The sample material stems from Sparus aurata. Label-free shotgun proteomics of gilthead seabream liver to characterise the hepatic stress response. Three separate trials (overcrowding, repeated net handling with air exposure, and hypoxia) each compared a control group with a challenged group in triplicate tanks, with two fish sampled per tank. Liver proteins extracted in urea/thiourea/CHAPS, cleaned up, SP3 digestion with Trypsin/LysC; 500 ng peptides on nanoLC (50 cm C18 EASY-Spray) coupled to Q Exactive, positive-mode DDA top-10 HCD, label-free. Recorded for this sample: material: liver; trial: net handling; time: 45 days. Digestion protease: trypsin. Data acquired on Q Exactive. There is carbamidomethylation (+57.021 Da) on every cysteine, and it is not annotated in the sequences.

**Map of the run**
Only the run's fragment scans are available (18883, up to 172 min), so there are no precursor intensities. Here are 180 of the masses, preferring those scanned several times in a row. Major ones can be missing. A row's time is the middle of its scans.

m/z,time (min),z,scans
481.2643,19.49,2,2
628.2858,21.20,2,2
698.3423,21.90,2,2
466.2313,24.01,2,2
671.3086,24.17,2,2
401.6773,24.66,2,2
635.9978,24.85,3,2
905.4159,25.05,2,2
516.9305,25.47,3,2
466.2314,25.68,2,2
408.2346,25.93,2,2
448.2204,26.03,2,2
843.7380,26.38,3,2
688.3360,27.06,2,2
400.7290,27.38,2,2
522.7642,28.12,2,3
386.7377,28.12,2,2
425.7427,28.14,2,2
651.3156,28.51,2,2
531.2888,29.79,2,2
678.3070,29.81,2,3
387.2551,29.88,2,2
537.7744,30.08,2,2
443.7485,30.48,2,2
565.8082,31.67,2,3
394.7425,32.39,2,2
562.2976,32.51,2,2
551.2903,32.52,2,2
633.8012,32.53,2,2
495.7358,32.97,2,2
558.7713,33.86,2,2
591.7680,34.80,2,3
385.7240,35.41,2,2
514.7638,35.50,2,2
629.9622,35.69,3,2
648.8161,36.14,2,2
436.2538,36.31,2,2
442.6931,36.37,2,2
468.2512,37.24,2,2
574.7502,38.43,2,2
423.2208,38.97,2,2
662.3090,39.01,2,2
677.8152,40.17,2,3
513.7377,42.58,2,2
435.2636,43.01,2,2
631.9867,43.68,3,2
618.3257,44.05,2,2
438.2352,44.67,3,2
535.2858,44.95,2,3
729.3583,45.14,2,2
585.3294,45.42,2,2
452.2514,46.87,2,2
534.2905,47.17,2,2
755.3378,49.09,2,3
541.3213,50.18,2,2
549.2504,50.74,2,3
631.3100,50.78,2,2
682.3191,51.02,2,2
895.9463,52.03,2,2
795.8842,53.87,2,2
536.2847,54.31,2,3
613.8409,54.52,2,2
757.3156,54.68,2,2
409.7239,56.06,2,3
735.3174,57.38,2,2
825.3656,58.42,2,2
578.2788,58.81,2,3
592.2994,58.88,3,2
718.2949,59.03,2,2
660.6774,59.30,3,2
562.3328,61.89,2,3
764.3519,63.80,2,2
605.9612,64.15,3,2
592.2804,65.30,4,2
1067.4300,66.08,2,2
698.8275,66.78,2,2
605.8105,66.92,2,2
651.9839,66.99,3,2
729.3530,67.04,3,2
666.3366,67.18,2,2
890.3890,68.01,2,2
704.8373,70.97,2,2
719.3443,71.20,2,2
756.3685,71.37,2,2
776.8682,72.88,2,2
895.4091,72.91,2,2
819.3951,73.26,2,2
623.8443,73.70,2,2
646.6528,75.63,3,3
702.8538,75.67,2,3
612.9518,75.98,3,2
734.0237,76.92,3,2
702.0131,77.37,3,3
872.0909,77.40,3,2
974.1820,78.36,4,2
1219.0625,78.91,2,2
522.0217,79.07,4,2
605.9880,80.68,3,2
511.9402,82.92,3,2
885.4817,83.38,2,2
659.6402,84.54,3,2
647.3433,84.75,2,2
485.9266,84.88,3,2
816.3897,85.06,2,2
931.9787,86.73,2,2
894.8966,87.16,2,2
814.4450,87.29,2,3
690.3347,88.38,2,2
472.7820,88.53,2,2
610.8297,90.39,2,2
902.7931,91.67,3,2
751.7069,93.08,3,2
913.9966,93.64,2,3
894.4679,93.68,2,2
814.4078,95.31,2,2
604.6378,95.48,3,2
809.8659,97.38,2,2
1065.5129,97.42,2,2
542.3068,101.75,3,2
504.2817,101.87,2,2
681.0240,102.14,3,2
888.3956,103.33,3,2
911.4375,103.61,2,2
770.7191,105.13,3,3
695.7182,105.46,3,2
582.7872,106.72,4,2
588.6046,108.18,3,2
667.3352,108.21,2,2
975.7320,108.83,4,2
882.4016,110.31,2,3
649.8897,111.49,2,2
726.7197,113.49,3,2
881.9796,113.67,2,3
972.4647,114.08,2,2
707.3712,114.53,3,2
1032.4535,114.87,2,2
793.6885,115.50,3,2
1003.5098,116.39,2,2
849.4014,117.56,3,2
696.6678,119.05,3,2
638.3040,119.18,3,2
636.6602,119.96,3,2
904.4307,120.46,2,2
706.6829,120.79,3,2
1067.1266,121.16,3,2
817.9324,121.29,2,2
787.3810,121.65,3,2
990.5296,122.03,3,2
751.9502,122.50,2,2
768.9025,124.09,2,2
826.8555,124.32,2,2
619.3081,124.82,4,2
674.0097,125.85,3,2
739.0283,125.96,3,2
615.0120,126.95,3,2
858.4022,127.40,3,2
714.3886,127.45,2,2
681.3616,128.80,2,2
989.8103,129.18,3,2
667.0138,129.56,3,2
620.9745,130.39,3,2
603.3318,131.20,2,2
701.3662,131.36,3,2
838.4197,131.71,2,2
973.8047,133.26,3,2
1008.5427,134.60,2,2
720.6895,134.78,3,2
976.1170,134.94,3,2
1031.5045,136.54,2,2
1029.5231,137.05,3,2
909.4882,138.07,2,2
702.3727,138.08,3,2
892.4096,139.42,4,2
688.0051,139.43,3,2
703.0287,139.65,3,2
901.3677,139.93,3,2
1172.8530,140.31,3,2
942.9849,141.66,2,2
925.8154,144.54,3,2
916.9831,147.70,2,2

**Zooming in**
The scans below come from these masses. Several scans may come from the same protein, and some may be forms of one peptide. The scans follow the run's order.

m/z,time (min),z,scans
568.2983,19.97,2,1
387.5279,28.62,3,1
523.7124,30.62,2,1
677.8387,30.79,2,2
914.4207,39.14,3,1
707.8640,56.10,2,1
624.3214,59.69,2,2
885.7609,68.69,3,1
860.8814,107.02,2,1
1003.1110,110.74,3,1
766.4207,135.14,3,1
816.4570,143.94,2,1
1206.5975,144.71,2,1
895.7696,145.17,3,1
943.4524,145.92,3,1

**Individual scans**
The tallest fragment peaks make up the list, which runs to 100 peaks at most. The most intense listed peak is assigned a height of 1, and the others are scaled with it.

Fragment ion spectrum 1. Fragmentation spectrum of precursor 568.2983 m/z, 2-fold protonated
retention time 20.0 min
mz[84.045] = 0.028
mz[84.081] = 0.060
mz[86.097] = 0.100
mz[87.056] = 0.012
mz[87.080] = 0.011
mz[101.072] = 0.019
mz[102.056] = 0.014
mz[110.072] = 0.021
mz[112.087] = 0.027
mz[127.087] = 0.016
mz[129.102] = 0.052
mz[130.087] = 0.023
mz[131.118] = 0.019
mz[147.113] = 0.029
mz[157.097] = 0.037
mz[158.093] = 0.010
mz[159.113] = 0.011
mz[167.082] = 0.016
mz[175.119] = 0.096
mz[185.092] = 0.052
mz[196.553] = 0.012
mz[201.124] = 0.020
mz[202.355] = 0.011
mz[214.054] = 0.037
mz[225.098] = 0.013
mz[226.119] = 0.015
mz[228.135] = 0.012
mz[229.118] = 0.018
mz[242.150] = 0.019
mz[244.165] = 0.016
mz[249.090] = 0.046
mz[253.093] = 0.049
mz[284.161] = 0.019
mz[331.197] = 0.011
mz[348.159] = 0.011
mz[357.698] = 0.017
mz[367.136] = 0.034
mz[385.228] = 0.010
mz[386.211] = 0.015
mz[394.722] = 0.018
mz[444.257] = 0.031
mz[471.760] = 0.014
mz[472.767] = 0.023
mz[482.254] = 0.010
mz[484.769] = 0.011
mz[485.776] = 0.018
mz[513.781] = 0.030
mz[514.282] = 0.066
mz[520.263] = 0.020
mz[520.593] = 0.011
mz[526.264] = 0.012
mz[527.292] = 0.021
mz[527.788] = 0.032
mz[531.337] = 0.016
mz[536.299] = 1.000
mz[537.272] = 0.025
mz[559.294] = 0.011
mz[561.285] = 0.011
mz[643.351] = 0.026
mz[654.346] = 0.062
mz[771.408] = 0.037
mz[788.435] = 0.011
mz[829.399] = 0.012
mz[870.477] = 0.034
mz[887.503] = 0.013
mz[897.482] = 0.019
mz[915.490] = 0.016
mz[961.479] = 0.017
Putative peptide: TM(+15.99)VQESLRR [99%]
Annotation: [(175.119, "y(1)+"), (531.337, "y(4)+"), (788.435, "y(6)+"), (394.722, "y(6)++"), (887.503, "y(7)+"), (444.257, "y(7)++"), (249.090, "b(2)+"), (348.159, "b(3)+"), (961.479, "b(8)+"), (158.093, "y(1)-NH3+"), (643.351, "y(5)-NH3+"), (771.408, "y(6)-NH3+"), (386.211, "y(6)-NH3++"), (870.477, "y(7)-NH3+"), (185.092, "b(2)-CH4SO+"), (284.161, "b(3)-CH4SO+"), (897.482, "b(8)-CH4SO+"), (536.299, "precursor-CH4SO++"), (559.294, "precursor-H2O++"), (84.045, "Imm-E-H2O"), (86.097, "Imm-L/I"), (101.072, "Imm-Q"), (102.056, "Imm-E"), (112.087, "Imm-R-NH3")]

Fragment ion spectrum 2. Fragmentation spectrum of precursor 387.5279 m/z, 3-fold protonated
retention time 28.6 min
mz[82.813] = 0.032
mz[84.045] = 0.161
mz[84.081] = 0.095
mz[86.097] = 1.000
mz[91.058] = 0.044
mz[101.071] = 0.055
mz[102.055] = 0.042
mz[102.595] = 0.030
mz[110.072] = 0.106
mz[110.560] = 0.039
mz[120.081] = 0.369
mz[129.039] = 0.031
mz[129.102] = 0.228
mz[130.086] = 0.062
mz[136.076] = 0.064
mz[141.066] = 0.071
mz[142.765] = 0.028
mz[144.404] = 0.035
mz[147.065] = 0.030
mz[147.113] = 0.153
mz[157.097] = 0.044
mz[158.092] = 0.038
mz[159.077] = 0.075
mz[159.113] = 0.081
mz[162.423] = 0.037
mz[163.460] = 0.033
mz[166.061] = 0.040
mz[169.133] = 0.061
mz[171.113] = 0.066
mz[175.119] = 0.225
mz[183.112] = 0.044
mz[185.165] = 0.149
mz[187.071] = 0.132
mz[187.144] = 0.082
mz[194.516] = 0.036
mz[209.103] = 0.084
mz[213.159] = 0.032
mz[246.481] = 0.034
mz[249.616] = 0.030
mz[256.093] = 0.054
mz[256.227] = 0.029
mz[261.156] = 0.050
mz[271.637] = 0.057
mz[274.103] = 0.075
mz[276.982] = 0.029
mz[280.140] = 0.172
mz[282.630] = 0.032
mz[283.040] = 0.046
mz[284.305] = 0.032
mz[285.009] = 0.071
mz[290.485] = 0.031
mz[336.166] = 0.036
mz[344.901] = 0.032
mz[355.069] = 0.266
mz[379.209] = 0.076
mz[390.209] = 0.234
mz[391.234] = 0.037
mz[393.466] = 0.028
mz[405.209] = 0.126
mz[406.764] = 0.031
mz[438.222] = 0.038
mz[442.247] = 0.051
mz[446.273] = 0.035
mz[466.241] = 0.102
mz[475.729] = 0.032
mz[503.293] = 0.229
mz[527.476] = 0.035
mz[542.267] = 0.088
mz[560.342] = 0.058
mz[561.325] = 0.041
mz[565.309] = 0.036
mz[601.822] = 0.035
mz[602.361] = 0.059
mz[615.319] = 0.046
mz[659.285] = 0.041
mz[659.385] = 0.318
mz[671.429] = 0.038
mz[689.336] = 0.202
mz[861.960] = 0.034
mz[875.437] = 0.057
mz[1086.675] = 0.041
Putative peptide: VGESVFHTER [99%]
Annotation: [(175.119, "y(1)+"), (405.209, "y(3)+"), (542.267, "y(4)+"), (271.637, "y(4)++"), (689.336, "y(5)+"), (875.437, "y(7)+"), (438.222, "y(7)++"), (157.097, "b(2)+"), (158.092, "y(1)-NH3+"), (336.166, "y(5)-H2O++"), (129.102, "a(2)+"), (256.093, "internal-GES-H2O"), (274.103, "internal-GES"), (84.045, "Imm-E-H2O"), (102.055, "Imm-E"), (110.072, "Imm-H"), (120.081, "Imm-F")]

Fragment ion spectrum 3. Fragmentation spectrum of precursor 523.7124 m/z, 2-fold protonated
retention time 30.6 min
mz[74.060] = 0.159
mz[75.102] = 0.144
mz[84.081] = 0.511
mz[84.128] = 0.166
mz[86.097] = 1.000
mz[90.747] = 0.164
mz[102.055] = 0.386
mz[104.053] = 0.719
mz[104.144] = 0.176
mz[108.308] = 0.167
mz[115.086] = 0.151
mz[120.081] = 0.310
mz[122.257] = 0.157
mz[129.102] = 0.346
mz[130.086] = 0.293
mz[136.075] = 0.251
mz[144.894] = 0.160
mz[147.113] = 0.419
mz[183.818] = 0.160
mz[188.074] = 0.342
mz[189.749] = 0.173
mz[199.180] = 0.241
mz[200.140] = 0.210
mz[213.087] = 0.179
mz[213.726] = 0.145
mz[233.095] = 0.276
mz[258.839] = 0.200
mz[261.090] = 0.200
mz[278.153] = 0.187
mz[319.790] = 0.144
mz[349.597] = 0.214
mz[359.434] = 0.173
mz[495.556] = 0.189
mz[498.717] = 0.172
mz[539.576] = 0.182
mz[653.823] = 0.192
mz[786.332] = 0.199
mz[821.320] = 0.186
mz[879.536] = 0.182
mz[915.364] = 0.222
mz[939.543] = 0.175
Putative peptide: MEETYDMK [99%]
Annotation: [(147.113, "y(1)+"), (278.153, "y(2)+"), (786.332, "y(6)+"), (261.090, "b(2)+"), (129.102, "y(1)-H2O+"), (130.086, "y(1)-NH3+"), (233.095, "a(2)+"), (74.060, "Imm-T"), (84.081, "Imm-K-NH3"), (102.055, "Imm-E"), (104.053, "Imm-M"), (136.075, "Imm-Y")]

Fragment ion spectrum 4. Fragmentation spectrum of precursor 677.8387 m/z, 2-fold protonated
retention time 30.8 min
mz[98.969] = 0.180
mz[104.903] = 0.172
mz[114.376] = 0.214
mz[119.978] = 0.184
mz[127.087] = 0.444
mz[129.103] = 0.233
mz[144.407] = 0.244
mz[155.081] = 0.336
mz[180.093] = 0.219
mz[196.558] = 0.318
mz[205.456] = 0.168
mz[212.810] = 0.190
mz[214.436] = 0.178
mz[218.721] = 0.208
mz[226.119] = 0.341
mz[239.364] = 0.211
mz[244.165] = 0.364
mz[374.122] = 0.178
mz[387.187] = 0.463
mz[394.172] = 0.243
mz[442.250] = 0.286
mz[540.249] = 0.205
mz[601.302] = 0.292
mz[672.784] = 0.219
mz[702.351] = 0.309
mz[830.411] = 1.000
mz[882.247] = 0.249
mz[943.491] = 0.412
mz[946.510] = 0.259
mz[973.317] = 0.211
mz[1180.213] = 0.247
Putative peptide: GPAGELGATGPTGNR [90%]
Annotation: [(601.302, "y(6)+"), (702.351, "y(7)+"), (830.411, "y(9)+"), (943.491, "y(10)+"), (155.081, "b(2)+"), (226.119, "b(3)+"), (394.172, "b(5)-H2O+"), (127.087, "a(2)+")]

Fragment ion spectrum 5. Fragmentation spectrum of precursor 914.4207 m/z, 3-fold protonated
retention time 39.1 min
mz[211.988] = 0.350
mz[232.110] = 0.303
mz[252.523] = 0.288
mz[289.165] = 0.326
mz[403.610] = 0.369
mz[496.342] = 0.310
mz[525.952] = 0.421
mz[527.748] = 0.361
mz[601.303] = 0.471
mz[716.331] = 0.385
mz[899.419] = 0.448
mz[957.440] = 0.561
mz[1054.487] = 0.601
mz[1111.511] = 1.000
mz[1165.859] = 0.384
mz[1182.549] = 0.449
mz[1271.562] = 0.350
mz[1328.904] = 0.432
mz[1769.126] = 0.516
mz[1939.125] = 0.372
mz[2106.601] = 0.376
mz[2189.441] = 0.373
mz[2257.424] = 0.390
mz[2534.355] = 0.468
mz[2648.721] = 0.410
Putative peptide: GTP(+15.99)GERGEVGPAGSSGFAGPP(+15.99)GADGQP(+15.99)GAR [35%]
Annotation: [(601.303, "y(6)+"), (716.331, "y(7)+"), (957.440, "y(10)+"), (1054.487, "y(11)+"), (527.748, "y(11)++"), (1111.511, "y(12)+"), (1182.549, "y(13)+"), (899.419, "b(9)+")]

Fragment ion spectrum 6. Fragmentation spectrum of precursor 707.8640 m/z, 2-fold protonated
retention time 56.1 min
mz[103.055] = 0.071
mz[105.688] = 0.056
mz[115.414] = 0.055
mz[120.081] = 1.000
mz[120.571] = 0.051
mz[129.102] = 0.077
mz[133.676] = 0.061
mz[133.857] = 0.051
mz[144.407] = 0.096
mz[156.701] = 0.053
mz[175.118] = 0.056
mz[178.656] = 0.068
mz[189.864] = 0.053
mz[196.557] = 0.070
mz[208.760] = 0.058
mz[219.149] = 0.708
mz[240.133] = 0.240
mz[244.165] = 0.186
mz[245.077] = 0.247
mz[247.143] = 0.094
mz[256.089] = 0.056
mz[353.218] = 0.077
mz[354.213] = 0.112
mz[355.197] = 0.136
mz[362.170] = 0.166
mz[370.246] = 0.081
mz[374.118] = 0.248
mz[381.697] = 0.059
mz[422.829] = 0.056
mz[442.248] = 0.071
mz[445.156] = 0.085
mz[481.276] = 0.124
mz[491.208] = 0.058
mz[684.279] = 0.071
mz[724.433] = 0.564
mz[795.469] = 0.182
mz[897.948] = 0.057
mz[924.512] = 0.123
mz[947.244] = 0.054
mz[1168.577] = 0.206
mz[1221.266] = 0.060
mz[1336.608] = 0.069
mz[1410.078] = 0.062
Putative peptide: FVDEEAPAAIQPK [99%]
Annotation: [(244.165, "y(2)+"), (724.433, "y(7)+"), (795.469, "y(8)+"), (924.512, "y(9)+"), (1168.577, "y(11)+"), (247.143, "b(2)+"), (362.170, "b(3)+"), (491.208, "b(4)+"), (129.102, "y(1)-H2O+"), (354.213, "y(3)-H2O+"), (355.197, "y(3)-NH3+"), (219.149, "a(2)+"), (240.133, "internal-APA"), (245.077, "internal-DE"), (353.218, "internal-PAAI"), (374.118, "internal-DEE"), (445.156, "internal-DEEA"), (481.276, "internal-PAAIQ"), (120.081, "Imm-F")]

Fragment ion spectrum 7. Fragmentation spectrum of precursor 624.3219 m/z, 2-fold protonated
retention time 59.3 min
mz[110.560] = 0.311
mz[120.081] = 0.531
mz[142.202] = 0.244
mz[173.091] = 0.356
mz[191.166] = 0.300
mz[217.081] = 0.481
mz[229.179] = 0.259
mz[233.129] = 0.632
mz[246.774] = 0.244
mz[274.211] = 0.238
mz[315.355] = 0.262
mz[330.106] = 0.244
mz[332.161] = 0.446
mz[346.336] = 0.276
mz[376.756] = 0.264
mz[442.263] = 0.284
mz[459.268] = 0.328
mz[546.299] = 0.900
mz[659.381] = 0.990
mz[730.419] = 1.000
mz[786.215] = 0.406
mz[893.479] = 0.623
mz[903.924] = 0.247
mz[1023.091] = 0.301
Putative peptide: ADAPYALSVANR [90%]
Annotation: [(459.268, "y(4)+"), (546.299, "y(5)+"), (659.381, "y(6)+"), (730.419, "y(7)+"), (893.479, "y(8)+"), (332.161, "internal-APY")]

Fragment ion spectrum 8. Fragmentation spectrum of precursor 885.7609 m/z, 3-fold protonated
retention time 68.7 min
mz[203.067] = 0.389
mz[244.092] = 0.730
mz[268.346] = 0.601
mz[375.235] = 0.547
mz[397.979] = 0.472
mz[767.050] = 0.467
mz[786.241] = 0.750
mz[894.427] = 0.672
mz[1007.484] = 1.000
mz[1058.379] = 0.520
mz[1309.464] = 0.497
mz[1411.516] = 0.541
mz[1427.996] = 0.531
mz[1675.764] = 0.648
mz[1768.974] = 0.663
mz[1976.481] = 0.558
Putative peptide: ENLNTAPQLPNHEVTETYGGDTVR [60%]
Annotation: [(375.235, "y(3)+"), (244.092, "b(2)+"), (894.427, "b(16)++")]

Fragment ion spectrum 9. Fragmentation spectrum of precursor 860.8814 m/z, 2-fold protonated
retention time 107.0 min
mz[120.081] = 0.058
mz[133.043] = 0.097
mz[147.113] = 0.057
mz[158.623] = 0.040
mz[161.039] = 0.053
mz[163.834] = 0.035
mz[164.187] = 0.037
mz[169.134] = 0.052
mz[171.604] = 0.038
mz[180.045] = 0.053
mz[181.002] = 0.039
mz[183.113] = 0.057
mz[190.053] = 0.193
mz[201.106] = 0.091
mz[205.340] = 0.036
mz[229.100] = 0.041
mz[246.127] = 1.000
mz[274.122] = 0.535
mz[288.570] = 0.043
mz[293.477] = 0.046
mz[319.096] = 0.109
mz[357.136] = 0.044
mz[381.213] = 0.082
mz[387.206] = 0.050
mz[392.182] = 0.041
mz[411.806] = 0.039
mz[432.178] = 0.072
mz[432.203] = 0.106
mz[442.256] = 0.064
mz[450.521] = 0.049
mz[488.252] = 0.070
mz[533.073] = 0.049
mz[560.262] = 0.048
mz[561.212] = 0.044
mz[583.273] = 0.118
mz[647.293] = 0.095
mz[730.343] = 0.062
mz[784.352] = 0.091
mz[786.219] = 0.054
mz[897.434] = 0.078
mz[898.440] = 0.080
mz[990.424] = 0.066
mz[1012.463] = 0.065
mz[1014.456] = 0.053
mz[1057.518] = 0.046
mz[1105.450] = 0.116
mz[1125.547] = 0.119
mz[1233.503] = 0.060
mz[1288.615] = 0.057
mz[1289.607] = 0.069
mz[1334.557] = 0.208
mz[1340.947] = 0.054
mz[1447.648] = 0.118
Putative peptide: CIITQDEMFSDSFK [99%]
Annotation: [(147.113, "y(1)+"), (381.213, "y(3)+"), (583.273, "y(5)+"), (730.343, "y(6)+"), (990.424, "y(8)+"), (1105.450, "y(9)+"), (1233.503, "y(10)+"), (1334.557, "y(11)+"), (1447.648, "y(12)+"), (274.122, "b(2)+"), (387.206, "b(3)+"), (488.252, "b(4)+"), (133.043, "a(1)+"), (246.127, "a(2)+"), (120.081, "Imm-F")]

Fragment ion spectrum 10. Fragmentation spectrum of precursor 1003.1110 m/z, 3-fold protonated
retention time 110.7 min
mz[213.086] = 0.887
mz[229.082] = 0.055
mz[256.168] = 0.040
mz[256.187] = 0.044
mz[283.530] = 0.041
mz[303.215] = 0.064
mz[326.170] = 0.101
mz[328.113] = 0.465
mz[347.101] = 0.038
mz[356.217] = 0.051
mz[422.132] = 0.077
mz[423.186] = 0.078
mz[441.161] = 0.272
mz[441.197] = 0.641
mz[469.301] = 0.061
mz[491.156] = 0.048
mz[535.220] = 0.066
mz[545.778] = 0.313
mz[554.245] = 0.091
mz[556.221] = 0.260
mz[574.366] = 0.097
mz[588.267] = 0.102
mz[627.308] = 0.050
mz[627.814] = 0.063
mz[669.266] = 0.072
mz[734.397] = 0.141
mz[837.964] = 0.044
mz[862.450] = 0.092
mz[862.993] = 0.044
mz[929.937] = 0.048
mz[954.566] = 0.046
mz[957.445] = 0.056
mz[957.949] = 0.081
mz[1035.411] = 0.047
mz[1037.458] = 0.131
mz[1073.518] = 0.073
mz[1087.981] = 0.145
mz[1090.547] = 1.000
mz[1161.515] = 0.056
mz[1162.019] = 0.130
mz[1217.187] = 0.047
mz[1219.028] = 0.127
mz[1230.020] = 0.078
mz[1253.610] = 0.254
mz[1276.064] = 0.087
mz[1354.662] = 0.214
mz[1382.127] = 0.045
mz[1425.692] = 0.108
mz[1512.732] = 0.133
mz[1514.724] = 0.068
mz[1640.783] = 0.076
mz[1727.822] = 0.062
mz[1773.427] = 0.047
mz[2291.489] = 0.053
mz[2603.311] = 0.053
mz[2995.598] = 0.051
Putative peptide: MADAELDFQ(+0.98)TGDAGASATYPMQCSALRK selected as M+1 [65%] / MADAELDFQTGDAGASATYPMQCSALRK selected as M+2 [25%]
Deamidation and a 13C precursor both add about 1 Da.
Annotation, taking the likeliest candidate: [(303.215, "y(2)+"), (574.366, "y(5)+"), (734.397, "y(6)+"), (862.450, "y(7)+"), (1090.547, "y(9)+"), (545.778, "y(9)++"), (1253.610, "y(10)+"), (627.308, "y(10)++"), (1354.662, "y(11)+"), (1425.692, "y(12)+"), (1512.732, "y(13)+"), (1640.783, "y(15)+"), (1073.518, "y(9)-NH3+"), (423.186, "internal-SATY"), (627.814, "y(10)++ isotope")]

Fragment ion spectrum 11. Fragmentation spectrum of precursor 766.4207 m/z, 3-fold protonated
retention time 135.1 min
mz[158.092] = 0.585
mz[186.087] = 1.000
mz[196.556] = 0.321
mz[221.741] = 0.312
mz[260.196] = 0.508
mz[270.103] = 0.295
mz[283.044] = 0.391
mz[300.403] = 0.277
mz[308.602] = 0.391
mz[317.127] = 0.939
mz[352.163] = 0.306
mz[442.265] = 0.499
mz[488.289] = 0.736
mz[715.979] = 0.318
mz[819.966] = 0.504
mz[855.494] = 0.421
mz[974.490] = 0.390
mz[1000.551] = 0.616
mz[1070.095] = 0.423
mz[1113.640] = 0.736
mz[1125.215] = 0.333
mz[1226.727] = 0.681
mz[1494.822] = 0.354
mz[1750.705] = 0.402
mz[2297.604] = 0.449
Putative peptide: NAMSALAANNLLLGLRGEPMIK [90%]
Annotation: [(260.196, "y(2)+"), (488.289, "y(4)+"), (1000.551, "y(9)+"), (1113.640, "y(10)+"), (1226.727, "y(11)+"), (819.966, "y(15)++"), (855.494, "y(16)++"), (186.087, "b(2)+"), (317.127, "b(3)+"), (158.092, "a(2)+")]

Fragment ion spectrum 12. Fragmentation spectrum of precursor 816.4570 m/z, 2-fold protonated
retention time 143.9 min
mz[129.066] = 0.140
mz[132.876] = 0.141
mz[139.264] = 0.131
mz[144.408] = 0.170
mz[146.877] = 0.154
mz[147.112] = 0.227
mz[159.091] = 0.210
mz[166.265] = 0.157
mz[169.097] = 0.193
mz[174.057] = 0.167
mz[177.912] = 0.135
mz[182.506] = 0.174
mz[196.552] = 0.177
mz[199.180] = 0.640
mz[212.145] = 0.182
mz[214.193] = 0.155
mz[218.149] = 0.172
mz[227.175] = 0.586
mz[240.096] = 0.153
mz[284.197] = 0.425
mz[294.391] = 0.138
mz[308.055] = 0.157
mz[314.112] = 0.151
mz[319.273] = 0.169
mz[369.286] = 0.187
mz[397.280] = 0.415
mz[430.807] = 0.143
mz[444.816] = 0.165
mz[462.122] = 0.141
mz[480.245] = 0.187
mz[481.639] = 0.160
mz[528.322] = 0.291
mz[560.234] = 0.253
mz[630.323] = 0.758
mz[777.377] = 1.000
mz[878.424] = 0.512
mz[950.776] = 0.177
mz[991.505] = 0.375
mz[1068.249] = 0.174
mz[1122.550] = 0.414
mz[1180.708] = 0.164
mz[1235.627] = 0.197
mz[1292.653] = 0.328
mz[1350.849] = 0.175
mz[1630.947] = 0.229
Putative peptide: LIIGLMLTPAEFDAK [99%]
Annotation: [(147.112, "y(1)+"), (218.149, "y(2)+"), (480.245, "y(4)+"), (777.377, "y(7)+"), (878.424, "y(8)+"), (991.505, "y(9)+"), (1122.550, "y(10)+"), (1235.627, "y(11)+"), (1292.653, "y(12)+"), (227.175, "b(2)+"), (397.280, "b(4)+"), (199.180, "a(2)+"), (369.286, "a(4)+"), (169.097, "internal-PA"), (284.197, "internal-IIG"), (560.234, "internal-PAEFD")]

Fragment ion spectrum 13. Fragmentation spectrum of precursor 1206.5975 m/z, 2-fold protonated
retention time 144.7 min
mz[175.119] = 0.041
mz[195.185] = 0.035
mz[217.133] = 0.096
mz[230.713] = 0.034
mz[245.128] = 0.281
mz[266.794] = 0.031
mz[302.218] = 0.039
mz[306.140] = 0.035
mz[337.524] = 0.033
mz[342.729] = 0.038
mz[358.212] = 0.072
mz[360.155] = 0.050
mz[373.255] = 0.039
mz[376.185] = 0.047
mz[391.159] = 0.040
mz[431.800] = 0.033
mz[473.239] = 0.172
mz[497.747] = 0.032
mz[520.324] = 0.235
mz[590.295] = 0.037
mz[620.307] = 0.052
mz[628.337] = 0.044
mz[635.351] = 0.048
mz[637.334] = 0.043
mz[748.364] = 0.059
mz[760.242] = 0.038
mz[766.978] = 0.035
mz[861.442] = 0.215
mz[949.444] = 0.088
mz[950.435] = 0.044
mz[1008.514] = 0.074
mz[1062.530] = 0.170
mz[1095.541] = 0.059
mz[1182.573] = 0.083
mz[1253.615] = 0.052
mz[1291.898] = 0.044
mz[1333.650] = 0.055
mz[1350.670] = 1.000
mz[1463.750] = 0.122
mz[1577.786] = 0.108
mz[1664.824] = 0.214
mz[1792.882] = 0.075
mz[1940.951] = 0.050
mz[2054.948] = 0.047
Putative peptide: PFIDFQSNLPASSFPEDFVVR [99%]
Annotation: [(175.119, "y(1)+"), (373.255, "y(3)+"), (520.324, "y(4)+"), (635.351, "y(5)+"), (861.442, "y(7)+"), (1008.514, "y(8)+"), (1095.541, "y(9)+"), (1182.573, "y(10)+"), (1253.615, "y(11)+"), (1350.670, "y(12)+"), (1463.750, "y(13)+"), (1577.786, "y(14)+"), (1664.824, "y(15)+"), (1792.882, "y(16)+"), (245.128, "b(2)+"), (358.212, "b(3)+"), (473.239, "b(4)+"), (620.307, "b(5)+"), (748.364, "b(6)+"), (949.444, "b(8)+"), (1062.530, "b(9)+"), (1333.650, "y(12)-NH3+"), (217.133, "a(2)+"), (376.185, "internal-FID"), (391.159, "internal-DFQ")]

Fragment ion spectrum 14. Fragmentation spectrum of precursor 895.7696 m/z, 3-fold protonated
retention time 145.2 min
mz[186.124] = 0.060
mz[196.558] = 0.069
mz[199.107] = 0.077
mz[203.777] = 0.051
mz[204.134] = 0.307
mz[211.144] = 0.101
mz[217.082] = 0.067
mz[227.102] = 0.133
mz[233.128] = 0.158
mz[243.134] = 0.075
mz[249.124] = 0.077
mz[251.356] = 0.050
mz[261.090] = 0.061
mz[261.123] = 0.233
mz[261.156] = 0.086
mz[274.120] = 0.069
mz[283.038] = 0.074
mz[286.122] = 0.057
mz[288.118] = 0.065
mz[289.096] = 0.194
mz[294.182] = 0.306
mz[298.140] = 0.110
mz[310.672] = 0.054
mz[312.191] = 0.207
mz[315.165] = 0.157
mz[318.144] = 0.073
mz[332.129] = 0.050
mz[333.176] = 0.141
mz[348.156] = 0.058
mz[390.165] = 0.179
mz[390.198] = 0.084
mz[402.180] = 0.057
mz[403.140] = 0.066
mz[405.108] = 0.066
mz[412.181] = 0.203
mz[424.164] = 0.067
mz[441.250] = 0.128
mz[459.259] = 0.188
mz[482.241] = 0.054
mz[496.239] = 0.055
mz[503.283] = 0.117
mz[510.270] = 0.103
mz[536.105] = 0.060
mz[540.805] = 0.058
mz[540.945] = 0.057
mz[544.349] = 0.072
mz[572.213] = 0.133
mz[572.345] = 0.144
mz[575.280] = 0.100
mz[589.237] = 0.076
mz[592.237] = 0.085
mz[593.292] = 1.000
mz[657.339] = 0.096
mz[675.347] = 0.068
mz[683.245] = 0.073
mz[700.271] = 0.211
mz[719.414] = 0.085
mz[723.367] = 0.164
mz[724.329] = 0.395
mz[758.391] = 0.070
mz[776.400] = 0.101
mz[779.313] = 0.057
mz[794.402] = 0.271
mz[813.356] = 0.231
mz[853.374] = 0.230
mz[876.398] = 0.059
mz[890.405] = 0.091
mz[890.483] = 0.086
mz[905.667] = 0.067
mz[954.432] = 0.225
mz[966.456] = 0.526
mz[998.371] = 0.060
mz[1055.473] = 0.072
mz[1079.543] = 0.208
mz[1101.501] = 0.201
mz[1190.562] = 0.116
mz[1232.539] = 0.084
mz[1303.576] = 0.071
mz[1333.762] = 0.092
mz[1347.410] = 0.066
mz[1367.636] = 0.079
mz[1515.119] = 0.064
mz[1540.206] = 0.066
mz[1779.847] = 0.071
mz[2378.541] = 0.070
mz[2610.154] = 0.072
Putative peptide: TSFPLTFIPEANCQILEMPYEGK [90%]
Annotation: [(204.134, "y(2)+"), (333.176, "y(3)+"), (496.239, "y(4)+"), (593.292, "y(5)+"), (724.329, "y(6)+"), (853.374, "y(7)+"), (966.456, "y(8)+"), (1079.543, "y(9)+"), (1367.636, "y(11)+"), (794.402, "b(7)+"), (186.124, "y(2)-H2O+"), (315.165, "y(3)-H2O+"), (575.280, "y(5)-H2O+"), (1190.562, "y(10)-NH3+"), (318.144, "b(3)-H2O+"), (776.400, "b(7)-H2O+"), (294.182, "internal-PLT-H2O"), (298.140, "internal-PEA"), (312.191, "internal-PLT"), (390.165, "internal-PYE"), (402.180, "internal-CQI"), (403.140, "internal-NCQ"), (412.181, "internal-PEAN"), (459.259, "internal-FPLT"), (572.213, "internal-PEANC"), (572.345, "internal-PLTFI"), (700.271, "internal-PEANCQ")]
Probably mixed in: DCENSYPGMITDAMFCAGYLEGGK, charge 3, m/z 896.04; its peaks: y(3)+ 261.156, y(4)+ 390.198, b(3)+ 405.108, y(5)+ 503.283, y(7)+ 723.367, y(9)+ 954.432, y(10)+ 1101.501, y(11)+ 1232.539, y(12)+ 1303.576

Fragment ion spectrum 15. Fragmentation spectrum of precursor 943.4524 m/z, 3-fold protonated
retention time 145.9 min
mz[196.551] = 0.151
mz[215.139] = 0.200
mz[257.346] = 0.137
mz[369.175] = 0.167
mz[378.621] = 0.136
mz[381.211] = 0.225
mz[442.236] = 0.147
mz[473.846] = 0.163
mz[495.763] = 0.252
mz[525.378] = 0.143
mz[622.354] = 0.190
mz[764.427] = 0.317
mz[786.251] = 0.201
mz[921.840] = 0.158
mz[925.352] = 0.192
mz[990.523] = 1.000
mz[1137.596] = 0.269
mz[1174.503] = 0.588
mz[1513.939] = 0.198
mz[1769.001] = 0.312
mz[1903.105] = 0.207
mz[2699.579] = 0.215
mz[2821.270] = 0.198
Putative peptide: TLLNLCGGDDDLAGEFFPEAAQIAYK [90%]
Annotation: [(381.211, "y(3)+"), (622.354, "y(5)+"), (764.427, "y(7)+"), (990.523, "y(9)+"), (495.763, "y(9)++"), (1137.596, "y(10)+"), (215.139, "b(2)+"), (1174.503, "b(11)+"), (369.175, "internal-PEAA")]

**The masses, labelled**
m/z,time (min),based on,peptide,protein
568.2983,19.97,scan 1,TM(+15.99)VQESLRR,UROC1
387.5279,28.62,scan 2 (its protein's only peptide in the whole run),VGESVFHTER,NDUFA13 (rests on one peptide)
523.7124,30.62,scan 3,MEETYDMK,Serpin B6 (A0A671Z2S5)
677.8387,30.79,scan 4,GPAGELGATGPTGNR,COL1A2
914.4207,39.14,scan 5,GTP(+15.99)GERGEVGPAGSSGFAGPP(+15.99)GADGQP(+15.99)GAR (only a guess),"COL1A2, if the peptide is right"
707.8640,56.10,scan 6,FVDEEAPAAIQPK,RPN2
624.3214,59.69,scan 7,ADAPYALSVANR,Serpin B6 (A0A671Z2S5)
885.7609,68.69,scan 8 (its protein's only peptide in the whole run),ENLNTAPQLPNHEVTETYGGDTVR (uncertain),"Uncharacterized LOC115589785 (A0A671TPH1), if the peptide is right (rests on one peptide)"
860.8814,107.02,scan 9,CIITQDEMFSDSFK,TPT1
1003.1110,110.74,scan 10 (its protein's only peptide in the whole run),MADAELDFQ(+0.98)TGDAGASATYPMQCSALRK selected as M+1 (uncertain),EIF5A (rests on one peptide)
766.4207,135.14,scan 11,NAMSALAANNLLLGLRGEPMIK,grhprb
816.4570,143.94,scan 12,LIIGLMLTPAEFDAK,ANXA6
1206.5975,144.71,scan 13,PFIDFQSNLPASSFPEDFVVR,ddt
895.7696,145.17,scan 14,TSFPLTFIPEANCQILEMPYEGK,Serpin B6 (A0A671Z2S5)
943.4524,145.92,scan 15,TLLNLCGGDDDLAGEFFPEAAQIAYK,ANXA6

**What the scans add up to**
- Scans 3, 7 and 14: 3 peptides of Serpin B6 (LOC115569725, A0A671Z2S5). These scans cover residues 120-131, 242-264 and 318-325 of its 424 residues.
- Scans 12 and 15: 2 peptides of Annexin (ANXA6, A0A671U8B3). These scans cover residues 314-339 and 414-428 of its 679 residues.